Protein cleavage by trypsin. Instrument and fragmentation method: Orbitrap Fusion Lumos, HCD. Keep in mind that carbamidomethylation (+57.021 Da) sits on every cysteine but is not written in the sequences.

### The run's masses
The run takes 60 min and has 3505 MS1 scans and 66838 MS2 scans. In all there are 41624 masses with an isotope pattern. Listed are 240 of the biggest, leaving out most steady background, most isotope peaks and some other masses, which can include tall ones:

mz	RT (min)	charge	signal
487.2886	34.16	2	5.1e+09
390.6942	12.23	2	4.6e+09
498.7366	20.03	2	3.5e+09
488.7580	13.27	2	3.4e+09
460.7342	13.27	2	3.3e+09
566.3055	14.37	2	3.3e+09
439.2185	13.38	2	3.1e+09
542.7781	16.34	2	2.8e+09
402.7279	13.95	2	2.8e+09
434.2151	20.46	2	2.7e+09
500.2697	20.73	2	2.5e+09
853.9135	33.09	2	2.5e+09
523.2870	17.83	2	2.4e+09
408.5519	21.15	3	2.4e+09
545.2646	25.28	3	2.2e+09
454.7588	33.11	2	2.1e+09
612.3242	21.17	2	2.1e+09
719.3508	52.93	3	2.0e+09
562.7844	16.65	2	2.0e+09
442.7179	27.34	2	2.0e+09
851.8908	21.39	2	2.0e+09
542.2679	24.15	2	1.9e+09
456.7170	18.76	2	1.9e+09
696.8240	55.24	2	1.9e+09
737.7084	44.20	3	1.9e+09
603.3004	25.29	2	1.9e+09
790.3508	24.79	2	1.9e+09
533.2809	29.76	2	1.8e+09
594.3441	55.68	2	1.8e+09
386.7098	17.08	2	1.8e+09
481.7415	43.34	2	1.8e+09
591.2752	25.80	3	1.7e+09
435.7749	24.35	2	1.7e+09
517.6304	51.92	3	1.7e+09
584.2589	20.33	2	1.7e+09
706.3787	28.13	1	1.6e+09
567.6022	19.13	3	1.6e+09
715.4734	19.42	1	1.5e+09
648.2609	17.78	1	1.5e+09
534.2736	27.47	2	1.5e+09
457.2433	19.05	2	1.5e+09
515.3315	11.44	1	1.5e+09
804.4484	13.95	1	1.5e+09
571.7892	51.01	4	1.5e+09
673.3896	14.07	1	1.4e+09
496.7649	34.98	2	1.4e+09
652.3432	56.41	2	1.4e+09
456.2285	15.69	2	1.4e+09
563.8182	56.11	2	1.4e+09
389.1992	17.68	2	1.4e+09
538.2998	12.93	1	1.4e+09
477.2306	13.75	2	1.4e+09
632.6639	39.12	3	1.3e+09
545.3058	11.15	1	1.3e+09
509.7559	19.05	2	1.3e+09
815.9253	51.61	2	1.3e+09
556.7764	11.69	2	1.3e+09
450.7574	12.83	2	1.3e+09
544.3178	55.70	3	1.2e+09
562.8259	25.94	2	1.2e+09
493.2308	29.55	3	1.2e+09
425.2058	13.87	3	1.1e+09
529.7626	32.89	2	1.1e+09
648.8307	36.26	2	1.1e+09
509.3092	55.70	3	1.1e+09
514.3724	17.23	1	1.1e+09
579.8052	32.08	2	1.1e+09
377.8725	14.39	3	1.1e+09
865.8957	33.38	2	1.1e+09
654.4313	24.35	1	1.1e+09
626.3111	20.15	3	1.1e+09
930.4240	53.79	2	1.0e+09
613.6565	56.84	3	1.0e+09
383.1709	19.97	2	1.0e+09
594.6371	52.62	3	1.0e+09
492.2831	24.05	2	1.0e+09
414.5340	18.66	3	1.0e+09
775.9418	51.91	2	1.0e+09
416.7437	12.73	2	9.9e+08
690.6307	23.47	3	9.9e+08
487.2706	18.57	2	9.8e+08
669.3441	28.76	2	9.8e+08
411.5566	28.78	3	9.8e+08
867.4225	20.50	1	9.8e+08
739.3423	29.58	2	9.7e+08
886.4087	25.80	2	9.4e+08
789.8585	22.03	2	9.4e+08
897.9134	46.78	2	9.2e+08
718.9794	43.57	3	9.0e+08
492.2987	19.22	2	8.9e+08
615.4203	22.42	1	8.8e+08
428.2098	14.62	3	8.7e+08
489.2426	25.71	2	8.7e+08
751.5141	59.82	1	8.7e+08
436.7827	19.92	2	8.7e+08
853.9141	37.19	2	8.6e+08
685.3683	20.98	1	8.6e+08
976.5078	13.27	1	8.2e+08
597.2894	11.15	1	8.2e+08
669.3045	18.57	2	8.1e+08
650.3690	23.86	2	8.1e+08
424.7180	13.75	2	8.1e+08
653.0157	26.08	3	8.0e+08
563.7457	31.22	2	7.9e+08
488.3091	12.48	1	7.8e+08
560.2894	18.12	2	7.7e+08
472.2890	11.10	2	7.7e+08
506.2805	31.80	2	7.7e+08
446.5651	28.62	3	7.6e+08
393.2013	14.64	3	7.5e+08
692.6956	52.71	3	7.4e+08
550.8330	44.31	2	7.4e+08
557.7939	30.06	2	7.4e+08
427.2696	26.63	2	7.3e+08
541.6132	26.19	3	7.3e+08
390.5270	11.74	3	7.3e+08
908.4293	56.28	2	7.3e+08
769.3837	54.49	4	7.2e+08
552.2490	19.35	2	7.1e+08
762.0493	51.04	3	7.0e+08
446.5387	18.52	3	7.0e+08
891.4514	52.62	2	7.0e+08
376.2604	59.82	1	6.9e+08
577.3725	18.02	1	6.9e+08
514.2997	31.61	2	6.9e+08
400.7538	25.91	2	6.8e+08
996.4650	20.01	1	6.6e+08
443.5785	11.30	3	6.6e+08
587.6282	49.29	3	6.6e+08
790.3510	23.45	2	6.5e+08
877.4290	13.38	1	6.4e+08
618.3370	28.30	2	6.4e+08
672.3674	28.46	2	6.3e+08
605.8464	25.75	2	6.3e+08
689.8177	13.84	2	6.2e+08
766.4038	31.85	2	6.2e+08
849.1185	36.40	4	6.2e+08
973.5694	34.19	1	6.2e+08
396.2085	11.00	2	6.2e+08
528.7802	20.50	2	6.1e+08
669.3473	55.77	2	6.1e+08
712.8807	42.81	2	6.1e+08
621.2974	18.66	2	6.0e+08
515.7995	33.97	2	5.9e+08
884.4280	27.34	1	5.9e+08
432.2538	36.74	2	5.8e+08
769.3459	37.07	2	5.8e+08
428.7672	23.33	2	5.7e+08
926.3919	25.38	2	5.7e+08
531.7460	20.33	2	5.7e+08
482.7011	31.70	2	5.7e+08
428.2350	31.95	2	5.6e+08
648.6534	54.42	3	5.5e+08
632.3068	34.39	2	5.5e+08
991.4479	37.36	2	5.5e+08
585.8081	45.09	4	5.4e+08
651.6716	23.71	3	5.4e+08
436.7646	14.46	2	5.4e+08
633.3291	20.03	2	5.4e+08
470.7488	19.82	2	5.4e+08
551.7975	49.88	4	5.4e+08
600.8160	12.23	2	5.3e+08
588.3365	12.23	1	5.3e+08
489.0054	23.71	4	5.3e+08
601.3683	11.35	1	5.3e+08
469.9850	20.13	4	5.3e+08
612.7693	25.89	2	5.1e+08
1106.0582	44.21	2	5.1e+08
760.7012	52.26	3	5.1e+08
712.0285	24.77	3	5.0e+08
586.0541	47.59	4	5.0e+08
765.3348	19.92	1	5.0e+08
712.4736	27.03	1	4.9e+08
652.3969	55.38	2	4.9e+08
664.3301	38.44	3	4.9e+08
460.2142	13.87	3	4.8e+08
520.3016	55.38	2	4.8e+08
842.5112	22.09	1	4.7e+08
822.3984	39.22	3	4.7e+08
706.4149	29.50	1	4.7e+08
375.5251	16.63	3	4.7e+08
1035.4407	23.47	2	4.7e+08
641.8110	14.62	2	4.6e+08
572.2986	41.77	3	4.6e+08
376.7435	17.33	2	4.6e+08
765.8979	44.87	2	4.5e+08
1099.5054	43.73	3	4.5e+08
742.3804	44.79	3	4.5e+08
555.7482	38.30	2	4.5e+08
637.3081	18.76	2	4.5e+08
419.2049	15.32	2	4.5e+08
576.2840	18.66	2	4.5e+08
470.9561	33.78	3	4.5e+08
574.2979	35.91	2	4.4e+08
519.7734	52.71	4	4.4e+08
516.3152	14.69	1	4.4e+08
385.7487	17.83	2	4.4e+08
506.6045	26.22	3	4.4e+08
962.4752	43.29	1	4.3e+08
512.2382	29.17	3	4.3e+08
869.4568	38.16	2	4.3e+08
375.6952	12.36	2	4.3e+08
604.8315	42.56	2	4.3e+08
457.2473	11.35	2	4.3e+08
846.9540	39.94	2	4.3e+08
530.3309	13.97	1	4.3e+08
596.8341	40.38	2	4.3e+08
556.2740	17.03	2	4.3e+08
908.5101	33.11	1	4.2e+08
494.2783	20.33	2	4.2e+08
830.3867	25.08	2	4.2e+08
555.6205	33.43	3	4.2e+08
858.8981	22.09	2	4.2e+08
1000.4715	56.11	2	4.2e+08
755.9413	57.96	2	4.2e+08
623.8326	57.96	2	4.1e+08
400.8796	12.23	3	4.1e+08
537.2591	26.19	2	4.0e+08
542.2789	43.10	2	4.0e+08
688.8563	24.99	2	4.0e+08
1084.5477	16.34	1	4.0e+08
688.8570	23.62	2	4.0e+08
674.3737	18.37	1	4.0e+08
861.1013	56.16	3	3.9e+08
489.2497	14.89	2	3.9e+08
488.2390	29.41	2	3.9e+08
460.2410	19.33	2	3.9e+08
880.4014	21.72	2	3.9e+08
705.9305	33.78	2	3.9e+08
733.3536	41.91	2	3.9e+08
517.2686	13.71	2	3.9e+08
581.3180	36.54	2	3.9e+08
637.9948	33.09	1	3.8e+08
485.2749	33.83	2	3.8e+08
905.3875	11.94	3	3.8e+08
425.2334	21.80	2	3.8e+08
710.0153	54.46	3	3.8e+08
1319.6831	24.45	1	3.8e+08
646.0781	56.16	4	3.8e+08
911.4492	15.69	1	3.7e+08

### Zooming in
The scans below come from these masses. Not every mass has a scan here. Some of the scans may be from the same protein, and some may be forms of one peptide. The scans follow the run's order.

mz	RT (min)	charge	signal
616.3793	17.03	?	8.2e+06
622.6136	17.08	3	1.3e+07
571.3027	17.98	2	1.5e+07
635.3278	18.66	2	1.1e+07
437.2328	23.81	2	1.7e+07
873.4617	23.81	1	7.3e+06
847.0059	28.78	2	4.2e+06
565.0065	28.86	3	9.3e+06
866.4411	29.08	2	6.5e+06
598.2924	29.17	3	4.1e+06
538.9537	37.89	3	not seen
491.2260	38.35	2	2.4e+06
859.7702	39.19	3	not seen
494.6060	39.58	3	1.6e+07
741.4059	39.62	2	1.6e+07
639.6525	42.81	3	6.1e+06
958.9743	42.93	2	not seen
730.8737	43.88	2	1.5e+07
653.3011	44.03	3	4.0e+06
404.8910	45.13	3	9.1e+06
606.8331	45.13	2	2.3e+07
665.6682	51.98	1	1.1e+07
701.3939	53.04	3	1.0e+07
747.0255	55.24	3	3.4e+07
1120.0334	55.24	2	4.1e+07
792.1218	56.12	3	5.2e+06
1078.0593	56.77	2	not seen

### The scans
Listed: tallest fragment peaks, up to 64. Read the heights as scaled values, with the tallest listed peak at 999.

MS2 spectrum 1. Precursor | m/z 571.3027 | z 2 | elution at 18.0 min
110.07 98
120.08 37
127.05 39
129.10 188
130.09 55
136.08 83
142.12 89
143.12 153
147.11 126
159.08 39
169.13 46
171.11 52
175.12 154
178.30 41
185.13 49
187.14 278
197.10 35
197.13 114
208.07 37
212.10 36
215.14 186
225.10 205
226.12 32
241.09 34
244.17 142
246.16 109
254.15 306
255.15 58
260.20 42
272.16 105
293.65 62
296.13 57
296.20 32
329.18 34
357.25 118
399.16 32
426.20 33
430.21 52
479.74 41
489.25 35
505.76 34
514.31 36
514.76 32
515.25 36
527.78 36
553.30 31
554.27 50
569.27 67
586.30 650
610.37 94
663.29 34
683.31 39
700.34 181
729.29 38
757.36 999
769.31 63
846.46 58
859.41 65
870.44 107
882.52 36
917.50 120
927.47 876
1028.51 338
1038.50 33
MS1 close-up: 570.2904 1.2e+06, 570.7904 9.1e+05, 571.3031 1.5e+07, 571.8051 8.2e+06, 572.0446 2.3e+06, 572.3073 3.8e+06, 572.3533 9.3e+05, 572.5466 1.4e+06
Sequence: ITGIGNPNEAR (confidence 99%)
Peak identities: int(GI-CO) at 143.12, int(TG) at 159.08, int(GI) at 171.11, y1 at 175.12, a2 at 187.14, b2-H2O at 197.13, int(NP) at 212.10, b2 at 215.14, a3 at 244.17, y2 at 246.16, b3-H2O at 254.15, b3 at 272.16, y5(2+) at 293.65, int(TGIG) at 329.18, y4 at 489.25, y10-H2O(2+) at 505.76, y10(2+) at 514.76, y5-NH3 at 569.27, y5 at 586.30, y6-NH3 at 683.31, y6 at 700.34, y7 at 757.36, y8 at 870.44, y9 at 927.47, y10 at 1028.51

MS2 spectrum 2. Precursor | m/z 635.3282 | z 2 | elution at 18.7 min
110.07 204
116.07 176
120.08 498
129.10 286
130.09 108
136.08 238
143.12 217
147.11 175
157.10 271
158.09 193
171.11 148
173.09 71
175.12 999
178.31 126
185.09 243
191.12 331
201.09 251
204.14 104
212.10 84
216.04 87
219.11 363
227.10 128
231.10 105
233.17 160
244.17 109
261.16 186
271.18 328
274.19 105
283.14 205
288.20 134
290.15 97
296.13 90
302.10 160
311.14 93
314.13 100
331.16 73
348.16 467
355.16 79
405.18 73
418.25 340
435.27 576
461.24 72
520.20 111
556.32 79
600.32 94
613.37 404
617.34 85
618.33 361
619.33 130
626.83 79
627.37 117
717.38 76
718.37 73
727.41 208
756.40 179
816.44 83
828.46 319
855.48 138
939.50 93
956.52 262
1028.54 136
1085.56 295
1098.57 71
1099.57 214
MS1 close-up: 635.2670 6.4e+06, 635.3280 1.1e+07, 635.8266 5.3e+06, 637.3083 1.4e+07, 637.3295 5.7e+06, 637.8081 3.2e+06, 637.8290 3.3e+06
Sequence: SPEQTNPEVLR (confidence 99%)
Peak identities: a2 at 157.10, y1-NH3 at 158.09, y1 at 175.12, b2 at 185.09, y2-NH3 at 271.18, y2 at 288.20, b3-H2O at 296.13, b3 at 314.13, int(PEQ) at 355.16, y5 at 613.37, y6 at 727.41, y7 at 828.46, y8-NH3 at 939.50, y8 at 956.52, y9 at 1085.56

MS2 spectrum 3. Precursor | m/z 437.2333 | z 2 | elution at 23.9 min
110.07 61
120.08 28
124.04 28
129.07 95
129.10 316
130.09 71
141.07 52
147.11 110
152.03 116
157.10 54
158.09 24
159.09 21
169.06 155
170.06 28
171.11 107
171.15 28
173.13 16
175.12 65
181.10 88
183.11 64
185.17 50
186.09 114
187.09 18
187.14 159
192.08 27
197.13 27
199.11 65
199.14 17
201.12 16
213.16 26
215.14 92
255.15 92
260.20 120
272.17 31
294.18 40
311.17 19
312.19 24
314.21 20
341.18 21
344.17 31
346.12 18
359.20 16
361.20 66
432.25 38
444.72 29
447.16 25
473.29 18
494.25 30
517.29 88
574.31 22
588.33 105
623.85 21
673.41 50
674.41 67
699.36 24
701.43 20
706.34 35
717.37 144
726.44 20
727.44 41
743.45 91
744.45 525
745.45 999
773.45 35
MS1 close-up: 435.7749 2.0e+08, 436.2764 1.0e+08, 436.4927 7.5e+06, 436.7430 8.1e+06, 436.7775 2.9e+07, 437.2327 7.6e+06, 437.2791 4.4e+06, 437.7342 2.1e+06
Sequence: LGDAGVWR (confidence 90%)
Peak identities: y1-NH3 at 158.09, immonium W at 159.09, b2 at 171.11, y1 at 175.12, y2-NH3 at 344.17, y2 at 361.20, y4 at 517.29, y5 at 588.33

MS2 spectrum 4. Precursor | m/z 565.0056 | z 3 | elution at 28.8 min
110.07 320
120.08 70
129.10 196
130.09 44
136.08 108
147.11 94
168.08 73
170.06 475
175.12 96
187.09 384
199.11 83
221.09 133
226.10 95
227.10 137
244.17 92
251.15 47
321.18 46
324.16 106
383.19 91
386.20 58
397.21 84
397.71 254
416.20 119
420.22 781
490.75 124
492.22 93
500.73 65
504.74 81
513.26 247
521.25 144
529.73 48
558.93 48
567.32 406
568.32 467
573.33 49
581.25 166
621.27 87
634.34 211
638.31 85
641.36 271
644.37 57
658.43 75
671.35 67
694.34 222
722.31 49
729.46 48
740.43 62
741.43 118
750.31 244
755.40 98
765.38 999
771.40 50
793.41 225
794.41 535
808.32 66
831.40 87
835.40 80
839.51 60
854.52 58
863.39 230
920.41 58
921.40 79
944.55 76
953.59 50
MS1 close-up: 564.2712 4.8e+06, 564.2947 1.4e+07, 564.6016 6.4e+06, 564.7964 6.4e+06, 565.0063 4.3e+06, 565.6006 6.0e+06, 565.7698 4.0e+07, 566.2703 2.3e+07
Sequence: KVASGVQAIVVPGSGPVK (confidence 90%)
Peak identities: y1-H2O at 129.10, y1-NH3 at 130.09, y1 at 147.11, y7(2+) at 321.18, y7 at 641.36, y8 at 740.43, b8 at 741.43, y9 at 839.51, b9 at 854.52, b10 at 953.59

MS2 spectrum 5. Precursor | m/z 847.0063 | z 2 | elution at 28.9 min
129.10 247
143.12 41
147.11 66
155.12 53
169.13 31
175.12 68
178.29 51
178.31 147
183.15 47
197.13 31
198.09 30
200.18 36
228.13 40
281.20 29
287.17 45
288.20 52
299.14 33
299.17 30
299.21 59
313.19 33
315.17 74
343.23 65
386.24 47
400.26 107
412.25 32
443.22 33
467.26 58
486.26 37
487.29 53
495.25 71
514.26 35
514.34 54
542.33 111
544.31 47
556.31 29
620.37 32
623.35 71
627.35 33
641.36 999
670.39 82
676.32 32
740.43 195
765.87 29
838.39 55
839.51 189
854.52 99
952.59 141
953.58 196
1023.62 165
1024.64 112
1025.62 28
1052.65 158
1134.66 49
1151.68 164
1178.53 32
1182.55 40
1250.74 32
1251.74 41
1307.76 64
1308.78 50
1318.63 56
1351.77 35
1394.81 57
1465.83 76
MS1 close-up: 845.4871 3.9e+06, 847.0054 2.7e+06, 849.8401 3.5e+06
Same neutral mass as scan 4, at another charge and at about the same time. Shared peaks include that scan's b9, b10, y1, y7, y8 and y9.
Sequence: KVASGVQAIVVPGSGPVK (confidence 99%)
Peak identities: y1-H2O at 129.10, y1 at 147.11, int(VP-CO) at 169.13, int(VP) at 197.13, a2 at 200.18, int(VQ) at 228.13, b3-H2O at 281.20, int(PGSG) at 299.14, int(VQA) at 299.17, b3 at 299.21, int(QAI) at 313.19, int(VASG) at 315.17, y3 at 343.23, b4 at 386.24, y4 at 400.26, int(VQAI) at 412.25, y5 at 487.29, int(PGSGPV) at 495.25, a6 at 514.34, b6 at 542.33, y6 at 544.31, y7-H2O at 623.35, y7 at 641.36, b7 at 670.39, y8 at 740.43, y9 at 839.51, b9 at 854.52, y10 at 952.59, b10 at 953.58, y11 at 1023.62, b11 at 1052.65, y12-NH3 at 1134.66, y12 at 1151.68, y13 at 1250.74, y13 iso1 at 1251.74, y14 at 1307.76, y15 at 1394.81, y16 at 1465.83

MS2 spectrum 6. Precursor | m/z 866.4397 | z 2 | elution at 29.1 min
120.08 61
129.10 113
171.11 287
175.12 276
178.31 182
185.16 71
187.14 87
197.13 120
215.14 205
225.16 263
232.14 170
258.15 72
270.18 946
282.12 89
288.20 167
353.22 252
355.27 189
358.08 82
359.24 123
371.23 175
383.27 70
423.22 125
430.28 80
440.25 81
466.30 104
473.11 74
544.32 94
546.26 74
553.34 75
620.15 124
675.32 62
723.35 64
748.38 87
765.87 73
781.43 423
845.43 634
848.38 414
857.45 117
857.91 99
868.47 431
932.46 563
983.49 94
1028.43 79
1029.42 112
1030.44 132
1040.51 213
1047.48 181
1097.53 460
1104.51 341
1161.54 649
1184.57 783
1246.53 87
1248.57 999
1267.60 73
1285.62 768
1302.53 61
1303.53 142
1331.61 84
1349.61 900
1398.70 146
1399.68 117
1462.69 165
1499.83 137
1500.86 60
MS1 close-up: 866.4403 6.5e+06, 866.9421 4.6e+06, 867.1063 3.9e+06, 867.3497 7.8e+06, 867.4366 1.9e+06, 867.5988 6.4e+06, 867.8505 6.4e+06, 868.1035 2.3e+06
Sequence: IGVLTSGGDSPGM(+15.99)NAAIR (confidence 99%)
Peak identities: b2 at 171.11, y1 at 175.12, int(LT-CO) at 187.14, int(LT-H2O) at 197.13, int(LT) at 215.14, b3 at 270.18, y2 at 288.20, a4 at 355.27, y3 at 359.24, int(GVLT) at 371.23, b4 at 383.27, y4 at 430.28, b5-H2O at 466.30, y5 at 544.32, b6-H2O at 553.34, y14(2+) at 675.32, y7 at 748.38, y8-CH4SO at 781.43, y8 at 845.43, y9-CH4SO at 868.47, y9 at 932.46, y10-CH4SO at 983.49, y11-CH4SO at 1040.51, y10 at 1047.48, y12-CH4SO at 1097.53, y11 at 1104.51, y12 at 1161.54, y13-CH4SO at 1184.57, y13 at 1248.57, y14-CH4SO at 1285.62, y14-H2O at 1331.61, y14 at 1349.61, y15-CH4SO at 1398.70, y15 at 1462.69

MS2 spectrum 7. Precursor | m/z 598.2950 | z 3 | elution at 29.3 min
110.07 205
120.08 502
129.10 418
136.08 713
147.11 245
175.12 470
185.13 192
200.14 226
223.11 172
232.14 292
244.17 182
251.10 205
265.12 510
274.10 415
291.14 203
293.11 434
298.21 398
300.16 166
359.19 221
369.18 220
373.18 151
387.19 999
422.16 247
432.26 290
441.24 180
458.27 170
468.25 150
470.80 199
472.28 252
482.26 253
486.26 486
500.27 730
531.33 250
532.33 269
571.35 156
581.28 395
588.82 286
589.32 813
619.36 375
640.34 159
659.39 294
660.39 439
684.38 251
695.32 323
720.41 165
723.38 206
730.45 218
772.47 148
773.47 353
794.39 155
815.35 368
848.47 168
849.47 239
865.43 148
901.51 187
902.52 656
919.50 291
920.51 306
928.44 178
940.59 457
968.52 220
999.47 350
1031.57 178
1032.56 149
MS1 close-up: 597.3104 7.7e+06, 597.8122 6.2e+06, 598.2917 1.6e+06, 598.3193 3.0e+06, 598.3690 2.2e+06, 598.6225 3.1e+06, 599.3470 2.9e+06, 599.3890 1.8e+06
Sequence: MDRPEWIAVNPHDGR (confidence 90%)
Peak identities: immonium H at 110.07, y1 at 175.12, y2 at 232.14, y5(2+) at 291.14, y5 at 581.28, y6 at 695.32, y7 at 794.39, b6 at 815.35, y8 at 865.43, b7 at 928.44, b8 at 999.47
Likely co-fragmented peptide: YEELQVTVGR [z=2] - b2 at 293.11, b3 at 422.16, y4 at 432.26, y5 at 531.33, y6 at 659.39, y7 at 772.47, y8 at 901.51

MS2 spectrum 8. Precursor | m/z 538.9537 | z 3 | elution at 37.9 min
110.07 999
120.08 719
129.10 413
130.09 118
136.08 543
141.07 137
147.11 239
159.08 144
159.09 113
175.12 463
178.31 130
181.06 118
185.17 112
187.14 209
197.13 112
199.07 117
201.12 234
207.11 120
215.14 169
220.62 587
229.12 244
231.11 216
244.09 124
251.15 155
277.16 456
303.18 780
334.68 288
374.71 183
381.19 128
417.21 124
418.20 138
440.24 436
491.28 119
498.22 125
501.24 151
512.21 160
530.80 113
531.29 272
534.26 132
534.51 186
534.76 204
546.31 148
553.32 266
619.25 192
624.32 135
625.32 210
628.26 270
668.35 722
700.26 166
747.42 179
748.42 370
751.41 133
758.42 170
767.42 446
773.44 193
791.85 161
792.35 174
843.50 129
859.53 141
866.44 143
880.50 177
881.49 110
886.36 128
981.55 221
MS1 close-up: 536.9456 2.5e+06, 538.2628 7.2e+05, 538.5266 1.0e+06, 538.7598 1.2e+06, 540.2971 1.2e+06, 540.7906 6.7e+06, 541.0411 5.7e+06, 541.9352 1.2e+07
Sequence: unassigned

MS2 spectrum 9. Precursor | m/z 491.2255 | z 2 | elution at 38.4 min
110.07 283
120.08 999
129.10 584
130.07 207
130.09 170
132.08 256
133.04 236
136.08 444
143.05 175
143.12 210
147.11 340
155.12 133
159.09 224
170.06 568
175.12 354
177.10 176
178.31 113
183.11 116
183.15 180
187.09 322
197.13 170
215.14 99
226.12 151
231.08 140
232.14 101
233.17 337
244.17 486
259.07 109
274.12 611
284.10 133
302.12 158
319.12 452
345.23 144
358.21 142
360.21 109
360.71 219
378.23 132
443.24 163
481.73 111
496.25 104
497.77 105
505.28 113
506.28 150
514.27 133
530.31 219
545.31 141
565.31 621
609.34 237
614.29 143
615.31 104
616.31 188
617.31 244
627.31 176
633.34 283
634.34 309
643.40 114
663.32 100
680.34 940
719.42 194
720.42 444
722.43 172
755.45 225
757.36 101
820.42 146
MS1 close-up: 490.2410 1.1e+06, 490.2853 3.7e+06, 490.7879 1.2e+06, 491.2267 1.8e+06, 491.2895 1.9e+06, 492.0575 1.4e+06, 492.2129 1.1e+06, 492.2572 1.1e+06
Sequence: DWDGYLGR (confidence 98%)
Peak identities: immonium Y at 136.08, immonium W at 159.09, y1 at 175.12, y2 at 232.14, a2 at 274.12, b2-H2O at 284.10, b2 at 302.12, y3 at 345.23, y5 at 565.31, y6 at 680.34

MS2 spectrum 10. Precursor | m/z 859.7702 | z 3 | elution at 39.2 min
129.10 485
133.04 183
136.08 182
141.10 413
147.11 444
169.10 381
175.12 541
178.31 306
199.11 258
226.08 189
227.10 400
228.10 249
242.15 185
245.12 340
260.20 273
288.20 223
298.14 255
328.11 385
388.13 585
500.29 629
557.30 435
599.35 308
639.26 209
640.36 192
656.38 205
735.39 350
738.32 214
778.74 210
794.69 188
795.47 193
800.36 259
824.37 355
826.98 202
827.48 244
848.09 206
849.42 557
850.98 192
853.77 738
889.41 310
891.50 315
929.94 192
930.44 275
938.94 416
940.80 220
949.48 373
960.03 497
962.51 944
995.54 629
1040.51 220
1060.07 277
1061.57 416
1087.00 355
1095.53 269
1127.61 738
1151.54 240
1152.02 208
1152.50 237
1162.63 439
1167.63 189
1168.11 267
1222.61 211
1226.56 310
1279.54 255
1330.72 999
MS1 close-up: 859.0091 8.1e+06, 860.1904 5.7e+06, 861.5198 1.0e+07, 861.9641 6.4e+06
Sequence: ENSQEAHEAIRPSDVNVLAEQLK (confidence 90%)
Peak identities: y1-H2O at 129.10, y1 at 147.11, b2-H2O at 226.08, y2 at 260.20, y21(3+) at 778.74, y15(2+) at 826.98, y15(2+) iso1 at 827.48, p-H2O(3+) at 853.77, b16(2+) at 889.41, y16(2+) at 891.50, b17-H2O(2+) at 929.94, b17-NH3(2+) at 930.44, b17(2+) at 938.94, y17(2+) at 960.03, y18(2+) at 995.54, y19(2+) at 1060.07, b20(2+) at 1095.53

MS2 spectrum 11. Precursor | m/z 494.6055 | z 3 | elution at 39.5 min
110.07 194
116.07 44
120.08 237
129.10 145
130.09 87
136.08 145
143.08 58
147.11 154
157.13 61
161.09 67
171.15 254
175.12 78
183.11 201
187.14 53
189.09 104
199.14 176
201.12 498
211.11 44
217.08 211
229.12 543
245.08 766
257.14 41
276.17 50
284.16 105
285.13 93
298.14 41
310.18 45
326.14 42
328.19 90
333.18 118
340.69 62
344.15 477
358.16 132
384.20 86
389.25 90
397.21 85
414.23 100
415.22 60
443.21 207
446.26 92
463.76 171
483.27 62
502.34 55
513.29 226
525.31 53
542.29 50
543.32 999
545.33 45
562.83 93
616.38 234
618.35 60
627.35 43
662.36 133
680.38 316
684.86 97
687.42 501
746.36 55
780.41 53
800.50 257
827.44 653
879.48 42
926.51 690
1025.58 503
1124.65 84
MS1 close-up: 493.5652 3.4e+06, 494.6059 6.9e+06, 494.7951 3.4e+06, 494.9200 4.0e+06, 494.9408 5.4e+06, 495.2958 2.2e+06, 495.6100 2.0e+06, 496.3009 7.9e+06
Sequence: IDEVVVFHPLGQ(+0.98)K (confidence 98%)
Peak identities: immonium H at 110.07, immonium F at 120.08, y1-H2O at 129.10, y1-NH3 at 130.09, y1 at 147.11, int(VV-CO) at 171.15, int(VV) at 199.14, a2 at 201.12, b2-H2O at 211.11, int(DE-CO) at 217.08, b2 at 229.12, int(DE) at 245.08, int(FH-CO) at 257.14, int(FH) at 285.13, int(EVV-H2O) at 310.18, int(DEV-H2O) at 326.14, int(EVV) at 328.19, y3 at 333.18, y6(2+) at 340.69, int(DEV) at 344.15, b3 at 358.16, int(VFH) at 384.20, int(PLGQ(+0.98)) at 397.21, y7(2+) at 414.23, int(DEVV) at 443.21, y4 at 446.26, y8(2+) at 463.76, int(VVFH) at 483.27, y9(2+) at 513.29, y5 at 543.32, y10(2+) at 562.83, y11-H2O(2+) at 618.35, y11(2+) at 627.35, y6 at 680.38, y12(2+) at 684.86, y7 at 827.44, y8 at 926.51, y9 at 1025.58, y10 at 1124.65

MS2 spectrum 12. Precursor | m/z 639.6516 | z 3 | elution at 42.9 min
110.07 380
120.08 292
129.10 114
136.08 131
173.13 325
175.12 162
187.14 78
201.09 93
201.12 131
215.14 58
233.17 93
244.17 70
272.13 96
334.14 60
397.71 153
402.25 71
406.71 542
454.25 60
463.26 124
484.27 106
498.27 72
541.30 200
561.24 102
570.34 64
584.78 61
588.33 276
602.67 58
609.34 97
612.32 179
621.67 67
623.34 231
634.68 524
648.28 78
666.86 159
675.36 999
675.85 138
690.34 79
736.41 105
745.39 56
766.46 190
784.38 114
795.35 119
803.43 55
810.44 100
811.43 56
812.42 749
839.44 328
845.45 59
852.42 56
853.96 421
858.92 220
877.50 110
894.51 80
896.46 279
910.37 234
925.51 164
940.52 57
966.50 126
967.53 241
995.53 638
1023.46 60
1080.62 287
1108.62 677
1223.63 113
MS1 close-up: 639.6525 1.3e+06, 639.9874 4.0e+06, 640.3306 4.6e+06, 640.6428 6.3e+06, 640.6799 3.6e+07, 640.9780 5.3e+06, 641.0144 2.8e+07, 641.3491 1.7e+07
Sequence: SLAENADHIYLATDLDR (confidence 90%)
Peak identities: immonium H at 110.07, immonium Y at 136.08, a2 at 173.13, y1 at 175.12, b2 at 201.12, a3 at 244.17, y6 at 690.34, y7 at 803.43, y15(2+) at 858.92, y8 at 966.50

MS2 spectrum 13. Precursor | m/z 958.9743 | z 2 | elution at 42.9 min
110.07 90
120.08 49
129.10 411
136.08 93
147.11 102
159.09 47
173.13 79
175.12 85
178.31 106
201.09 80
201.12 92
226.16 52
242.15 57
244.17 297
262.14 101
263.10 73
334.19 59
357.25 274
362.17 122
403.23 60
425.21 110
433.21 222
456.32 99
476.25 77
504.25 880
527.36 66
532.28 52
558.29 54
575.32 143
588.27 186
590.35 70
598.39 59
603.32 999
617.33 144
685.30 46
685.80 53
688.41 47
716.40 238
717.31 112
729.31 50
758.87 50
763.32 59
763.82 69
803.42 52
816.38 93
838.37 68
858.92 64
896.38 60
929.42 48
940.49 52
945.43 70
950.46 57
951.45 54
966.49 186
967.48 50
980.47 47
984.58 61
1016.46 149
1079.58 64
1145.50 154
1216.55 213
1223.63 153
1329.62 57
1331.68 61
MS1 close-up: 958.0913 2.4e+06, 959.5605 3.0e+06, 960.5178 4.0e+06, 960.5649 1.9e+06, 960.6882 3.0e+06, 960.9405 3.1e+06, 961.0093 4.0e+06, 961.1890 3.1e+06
Same neutral mass as scan 12, in a different charge state and at about the same time. Shared peaks include scan 12's b2, y1, y7, y8 and y15(2+).
Sequence: SLAENADHIYLATDLDR (confidence 99%)
Peak identities: immonium H at 110.07, immonium Y at 136.08, a2 at 173.13, y1 at 175.12, b2 at 201.12, a3 at 244.17, y3 at 403.23, y13(2+) at 758.87, y7 at 803.42, b8 at 838.37, y15(2+) at 858.92, p-NH3(2+) at 950.46, b9 at 951.45, y8 at 966.49, y9 at 1079.58, y11 at 1331.68

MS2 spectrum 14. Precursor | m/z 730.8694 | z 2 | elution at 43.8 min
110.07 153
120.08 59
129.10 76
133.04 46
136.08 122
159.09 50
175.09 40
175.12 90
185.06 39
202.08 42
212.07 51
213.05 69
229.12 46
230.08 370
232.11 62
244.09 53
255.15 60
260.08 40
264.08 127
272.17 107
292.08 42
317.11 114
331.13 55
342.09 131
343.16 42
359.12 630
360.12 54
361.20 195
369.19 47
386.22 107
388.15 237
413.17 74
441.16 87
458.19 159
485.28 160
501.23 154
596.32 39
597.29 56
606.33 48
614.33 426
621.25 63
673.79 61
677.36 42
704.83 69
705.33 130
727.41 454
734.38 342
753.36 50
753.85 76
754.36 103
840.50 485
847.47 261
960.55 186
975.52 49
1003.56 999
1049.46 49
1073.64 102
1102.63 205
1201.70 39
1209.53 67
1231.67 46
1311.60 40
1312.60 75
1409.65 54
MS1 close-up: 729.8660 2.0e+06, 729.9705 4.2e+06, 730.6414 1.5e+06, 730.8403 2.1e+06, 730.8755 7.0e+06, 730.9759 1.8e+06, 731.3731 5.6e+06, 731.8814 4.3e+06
Sequence: NN(+0.98)EVYLIEVNPR (confidence 55%) / N(+0.98)NEVYLIEVNPR (confidence 30%)
Peak identities for the first candidate: immonium Y at 136.08, y1 at 175.12, a2 at 202.08, b2-H2O at 212.07, b2-NH3 at 213.05, int(EV) at 229.12, b2 at 230.08, y2-NH3 at 255.15, y2 at 272.17, a3 at 331.13, b3-NH3 at 342.09, int(EVN) at 343.16, b3 at 359.12, y3-NH3 at 369.19, y3 at 386.22, b4-NH3 at 441.16, b4 at 458.19, y4 at 485.28, y5-H2O at 596.32, y5 at 614.33, b5 at 621.25, y6 at 727.41, y7 at 840.50, y8 at 1003.56, y9 at 1102.63, y10 at 1231.67

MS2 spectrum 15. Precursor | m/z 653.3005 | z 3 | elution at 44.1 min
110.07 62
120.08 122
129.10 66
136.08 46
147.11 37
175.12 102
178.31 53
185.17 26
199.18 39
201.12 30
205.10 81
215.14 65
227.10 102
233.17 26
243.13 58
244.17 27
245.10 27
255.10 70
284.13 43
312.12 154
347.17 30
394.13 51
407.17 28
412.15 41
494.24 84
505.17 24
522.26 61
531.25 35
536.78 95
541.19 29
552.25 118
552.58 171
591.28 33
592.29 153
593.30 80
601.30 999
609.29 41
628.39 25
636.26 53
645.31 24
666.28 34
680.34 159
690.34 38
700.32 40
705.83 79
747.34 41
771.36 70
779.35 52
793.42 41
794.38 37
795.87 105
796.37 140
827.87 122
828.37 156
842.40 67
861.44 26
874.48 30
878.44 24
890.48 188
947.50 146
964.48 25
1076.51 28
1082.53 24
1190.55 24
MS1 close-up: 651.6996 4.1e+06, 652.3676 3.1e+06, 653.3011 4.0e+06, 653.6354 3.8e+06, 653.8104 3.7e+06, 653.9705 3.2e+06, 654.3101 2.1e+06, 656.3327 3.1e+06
Sequence: FGVPM(+15.99)GYGGPHAAFFACR (confidence 99%)
Peak identities: immonium H at 110.07, immonium F at 120.08, immonium Y at 136.08, y1 at 175.12, b2 at 205.10, y15(3+) at 552.25, y15(3+) iso1 at 552.58, y5 at 700.32, y13(2+) at 705.83, y14-CH4SO(2+) at 747.34, y6 at 771.36, y14(2+) at 779.35, y15-CH4SO(2+) at 795.87, y15-CH4SO(2+) iso1 at 796.37, y15(2+) at 827.87, y15(2+) iso1 at 828.37, y7 at 842.40, y9 at 1076.51, y11 at 1190.55

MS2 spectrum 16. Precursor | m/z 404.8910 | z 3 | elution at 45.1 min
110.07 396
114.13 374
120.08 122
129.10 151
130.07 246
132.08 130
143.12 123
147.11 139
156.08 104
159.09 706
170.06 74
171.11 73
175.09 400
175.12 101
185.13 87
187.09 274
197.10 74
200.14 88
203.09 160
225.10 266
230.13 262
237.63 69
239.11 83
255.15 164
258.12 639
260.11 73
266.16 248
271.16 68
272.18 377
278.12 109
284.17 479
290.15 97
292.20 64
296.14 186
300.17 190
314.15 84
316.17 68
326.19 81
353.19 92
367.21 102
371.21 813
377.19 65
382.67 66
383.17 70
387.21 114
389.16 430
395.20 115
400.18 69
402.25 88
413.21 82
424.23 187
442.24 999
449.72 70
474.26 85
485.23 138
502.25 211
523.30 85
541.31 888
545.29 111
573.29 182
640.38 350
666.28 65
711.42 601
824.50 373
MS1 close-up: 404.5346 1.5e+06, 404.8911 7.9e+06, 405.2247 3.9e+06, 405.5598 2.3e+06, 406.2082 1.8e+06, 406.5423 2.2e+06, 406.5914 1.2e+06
Sequence: MAWLAVVASHK (confidence 99%)
Peak identities: immonium H at 110.07, y1-H2O at 129.10, int(AV-CO) at 143.12, y1 at 147.11, immonium W at 159.09, int(AV) at 171.11, a2 at 175.09, int(LA) at 185.13, int(SH-CO) at 197.10, b2 at 203.09, int(SH) at 225.10, int(AW-CO) at 230.13, int(AW) at 258.12, y2-H2O at 266.16, y5(2+) at 271.16, int(WL-CO) at 272.18, int(ASH-H2O) at 278.12, y2 at 284.17, int(ASH) at 296.14, int(WL) at 300.17, y3-H2O at 353.19, y3 at 371.21, b3 at 389.16, int(VASH) at 395.20, y4-H2O at 424.23, y4 at 442.24, a4 at 474.26, b4 at 502.25, y5-H2O at 523.30, y5 at 541.31, a5 at 545.29, b5 at 573.29, y6 at 640.38, y7 at 711.42, y8 at 824.50

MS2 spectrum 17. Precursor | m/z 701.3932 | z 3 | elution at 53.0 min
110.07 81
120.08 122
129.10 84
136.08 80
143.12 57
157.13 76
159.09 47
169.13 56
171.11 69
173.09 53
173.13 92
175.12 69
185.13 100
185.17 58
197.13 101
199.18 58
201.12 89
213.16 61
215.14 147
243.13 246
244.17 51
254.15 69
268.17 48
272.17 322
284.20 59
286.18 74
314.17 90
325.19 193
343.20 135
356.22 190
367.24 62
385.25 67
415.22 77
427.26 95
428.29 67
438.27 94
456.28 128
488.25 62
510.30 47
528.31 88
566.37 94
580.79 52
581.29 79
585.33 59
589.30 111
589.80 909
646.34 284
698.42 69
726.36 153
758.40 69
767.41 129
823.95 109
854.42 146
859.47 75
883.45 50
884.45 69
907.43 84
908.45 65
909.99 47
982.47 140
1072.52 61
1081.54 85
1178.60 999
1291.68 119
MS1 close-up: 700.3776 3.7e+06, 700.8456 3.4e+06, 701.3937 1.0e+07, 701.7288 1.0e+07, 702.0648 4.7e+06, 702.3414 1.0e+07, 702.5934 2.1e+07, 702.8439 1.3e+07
Sequence: LGITALELLPVQQHSSE(+14.02)PR (confidence 65%)
Peak identities: immonium H at 110.07, a2 at 143.12, int(AL-CO) at 157.13, int(PV-CO) at 169.13, b2 at 171.11, int(TA) at 173.09, y1 at 175.12, int(AL) at 185.13, int(PV) at 197.13, int(IT) at 215.14, int(LE) at 243.13, int(ITA-H2O) at 268.17, y2 at 272.17, b3 at 284.20, int(ITA) at 286.18, int(ALE) at 314.17, int(PVQ) at 325.19, int(GITA) at 343.20, int(LEL) at 356.22, b4-H2O at 367.24, b4 at 385.25, int(TALE) at 415.22, int(ALEL) at 427.26, a5 at 428.29, b5-H2O at 438.27, b5 at 456.28, y10-H2O(2+) at 580.79, y10-NH3(2+) at 581.29, y5 at 589.30, y10(2+) at 589.80, y11(2+) at 646.34, b7 at 698.42, y6 at 726.36, y13-H2O(2+) at 758.40, y13(2+) at 767.41, y14(2+) at 823.95, y7 at 854.42, y15(2+) at 859.47, y16(2+) at 909.99, y8 at 982.47, y9 at 1081.54, y10 at 1178.60, y11 at 1291.68

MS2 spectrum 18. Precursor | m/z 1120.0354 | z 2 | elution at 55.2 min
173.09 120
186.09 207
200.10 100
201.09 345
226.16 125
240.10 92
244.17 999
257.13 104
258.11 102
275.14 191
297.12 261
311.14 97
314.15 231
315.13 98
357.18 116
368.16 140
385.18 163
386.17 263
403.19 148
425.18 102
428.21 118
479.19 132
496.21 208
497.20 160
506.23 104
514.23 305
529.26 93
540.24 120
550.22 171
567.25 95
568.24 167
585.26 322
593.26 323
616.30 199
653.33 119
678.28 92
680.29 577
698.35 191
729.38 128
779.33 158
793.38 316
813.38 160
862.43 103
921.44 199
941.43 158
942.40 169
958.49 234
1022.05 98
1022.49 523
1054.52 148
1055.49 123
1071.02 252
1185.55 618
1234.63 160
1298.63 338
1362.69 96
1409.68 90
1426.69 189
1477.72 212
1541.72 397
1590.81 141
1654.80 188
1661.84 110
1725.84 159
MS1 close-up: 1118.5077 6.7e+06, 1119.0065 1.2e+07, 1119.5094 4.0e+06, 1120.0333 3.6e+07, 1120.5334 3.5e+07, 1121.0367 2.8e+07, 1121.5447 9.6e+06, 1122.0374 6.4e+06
Sequence: AEGQQALDQLYTQLSAM(+31.99)DPK (confidence 85%)
Peak identities: a2 at 173.09, int(GQ) at 186.09, int(QA) at 200.10, b2 at 201.09, y2-H2O at 226.16, b3-H2O at 240.10, y2 at 244.17, int(QQ) at 257.13, b3 at 258.11, int(EGQ-H2O) at 297.12, int(GQQ) at 314.15, int(EGQ) at 315.13, int(LDQ) at 357.18, b4-H2O at 368.16, int(GQQA) at 385.18, b4 at 386.17, int(QALD) at 428.21, b5-H2O at 496.21, b5-NH3 at 497.20, b5 at 514.23, b6-H2O at 567.25, b6-NH3 at 568.24, b6 at 585.26, y5 at 593.26, y6 at 680.29, b7 at 698.35, y7 at 793.38, b8 at 813.38, y8 at 921.44, b9 at 941.43, y9 at 1022.49, b10 at 1054.52, y10 at 1185.55, y11 at 1298.63, y12-NH3 at 1409.68, y12 at 1426.69, y13 at 1541.72, y14 at 1654.80, y15 at 1725.84

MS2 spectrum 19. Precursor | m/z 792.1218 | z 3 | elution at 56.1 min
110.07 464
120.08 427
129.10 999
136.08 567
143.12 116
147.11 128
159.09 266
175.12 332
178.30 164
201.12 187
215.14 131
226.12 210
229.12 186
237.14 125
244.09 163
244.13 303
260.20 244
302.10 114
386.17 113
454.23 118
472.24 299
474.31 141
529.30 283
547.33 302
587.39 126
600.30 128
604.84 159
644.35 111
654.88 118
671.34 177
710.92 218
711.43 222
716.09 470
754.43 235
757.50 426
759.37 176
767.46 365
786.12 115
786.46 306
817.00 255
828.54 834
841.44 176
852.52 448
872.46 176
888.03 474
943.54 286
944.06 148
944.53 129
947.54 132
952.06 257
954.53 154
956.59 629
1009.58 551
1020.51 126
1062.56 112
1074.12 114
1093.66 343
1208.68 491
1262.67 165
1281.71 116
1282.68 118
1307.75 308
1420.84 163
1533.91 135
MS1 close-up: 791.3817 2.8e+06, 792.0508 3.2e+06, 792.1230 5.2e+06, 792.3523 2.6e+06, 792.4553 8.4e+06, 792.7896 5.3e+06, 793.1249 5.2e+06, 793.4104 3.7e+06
Sequence: LDKDQAAVLLVDHQAGLLSLVR (confidence 99%)
Peak identities: immonium H at 110.07, y1 at 175.12, a2 at 201.12, b2 at 229.12, int(DQ) at 244.09, int(DK) at 244.13, b4-H2O at 454.23, b4 at 472.24, y4 at 474.31, y10(2+) at 547.33, y5 at 587.39, b5 at 600.30, y11(2+) at 604.84, b6 at 671.34, y13(2+) at 710.92, y13(2+) iso1 at 711.43, y20(3+) at 716.09, y21(3+) at 754.43, y7 at 757.50, y14(2+) at 767.46, p-H2O(3+) at 786.12, p-NH3(3+) at 786.46, y15(2+) at 817.00, y8 at 828.54, b8 at 841.44, y16(2+) at 852.52, y17(2+) at 888.03, y18-NH3(2+) at 943.54, y18(2+) at 952.06, b9 at 954.53, y9 at 956.59, y19(2+) at 1009.58, y10 at 1093.66, y11 at 1208.68, b12 at 1281.71, y12 at 1307.75, y13 at 1420.84, y14 at 1533.91

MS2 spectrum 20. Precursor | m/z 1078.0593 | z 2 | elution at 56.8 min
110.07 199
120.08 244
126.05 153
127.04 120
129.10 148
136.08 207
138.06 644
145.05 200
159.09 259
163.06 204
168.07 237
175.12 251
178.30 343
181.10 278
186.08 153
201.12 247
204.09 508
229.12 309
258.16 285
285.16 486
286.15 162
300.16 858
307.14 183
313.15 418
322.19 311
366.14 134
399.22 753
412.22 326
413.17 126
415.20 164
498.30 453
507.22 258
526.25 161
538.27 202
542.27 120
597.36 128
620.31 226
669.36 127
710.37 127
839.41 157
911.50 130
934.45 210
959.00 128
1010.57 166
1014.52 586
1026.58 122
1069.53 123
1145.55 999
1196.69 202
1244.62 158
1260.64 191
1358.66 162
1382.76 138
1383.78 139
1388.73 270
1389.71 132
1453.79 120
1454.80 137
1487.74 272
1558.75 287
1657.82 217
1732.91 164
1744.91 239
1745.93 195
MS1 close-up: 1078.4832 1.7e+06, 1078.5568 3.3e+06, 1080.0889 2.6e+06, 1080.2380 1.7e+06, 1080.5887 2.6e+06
Sequence: DIAVVVAENVPAEDILAECK (confidence 90%)
Peak identities: y1-H2O at 129.10, a2 at 201.12, b2 at 229.12, b3 at 300.16, y2 at 307.14, b4 at 399.22, int(PAED) at 413.17, b5 at 498.30, y4 at 507.22, int(PAEDI) at 526.25, b6 at 597.36, y5 at 620.31, b10 at 1010.57, p-NH3(2+) at 1069.53, y10 at 1145.55, y11 at 1244.62, y12 at 1358.66, y14 at 1558.75, y15 at 1657.82

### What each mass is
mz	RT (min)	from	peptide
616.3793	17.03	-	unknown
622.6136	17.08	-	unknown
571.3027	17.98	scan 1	ITGIGNPNEAR
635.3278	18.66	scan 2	SPEQTNPEVLR
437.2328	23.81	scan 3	LGDAGVWR
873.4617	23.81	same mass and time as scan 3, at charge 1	LGDAGVWR
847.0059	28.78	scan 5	KVASGVQAIVVPGSGPVK
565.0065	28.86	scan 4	KVASGVQAIVVPGSGPVK
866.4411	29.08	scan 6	IGVLTSGGDSPGM(+15.99)NAAIR
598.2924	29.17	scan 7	MDRPEWIAVNPHDGR
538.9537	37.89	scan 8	unknown
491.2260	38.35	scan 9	DWDGYLGR
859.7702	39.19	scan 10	ENSQEAHEAIRPSDVNVLAEQLK
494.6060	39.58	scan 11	IDEVVVFHPLGQ(+0.98)K
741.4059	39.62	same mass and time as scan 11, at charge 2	IDEVVVFHPLGQ(+0.98)K
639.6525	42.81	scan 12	SLAENADHIYLATDLDR
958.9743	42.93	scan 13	SLAENADHIYLATDLDR
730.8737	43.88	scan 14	NN(+0.98)EVYLIEVNPR (site uncertain)
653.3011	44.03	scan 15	FGVPM(+15.99)GYGGPHAAFFACR
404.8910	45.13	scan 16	MAWLAVVASHK
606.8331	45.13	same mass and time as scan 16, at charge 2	MAWLAVVASHK
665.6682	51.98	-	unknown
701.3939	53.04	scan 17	LGITALELLPVQQHSSE(+14.02)PR (uncertain)
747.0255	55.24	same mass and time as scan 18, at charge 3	AEGQQALDQLYTQLSAM(+31.99)DPK
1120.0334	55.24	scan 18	AEGQQALDQLYTQLSAM(+31.99)DPK
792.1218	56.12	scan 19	LDKDQAAVLLVDHQAGLLSLVR
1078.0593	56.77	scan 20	DIAVVVAENVPAEDILAECK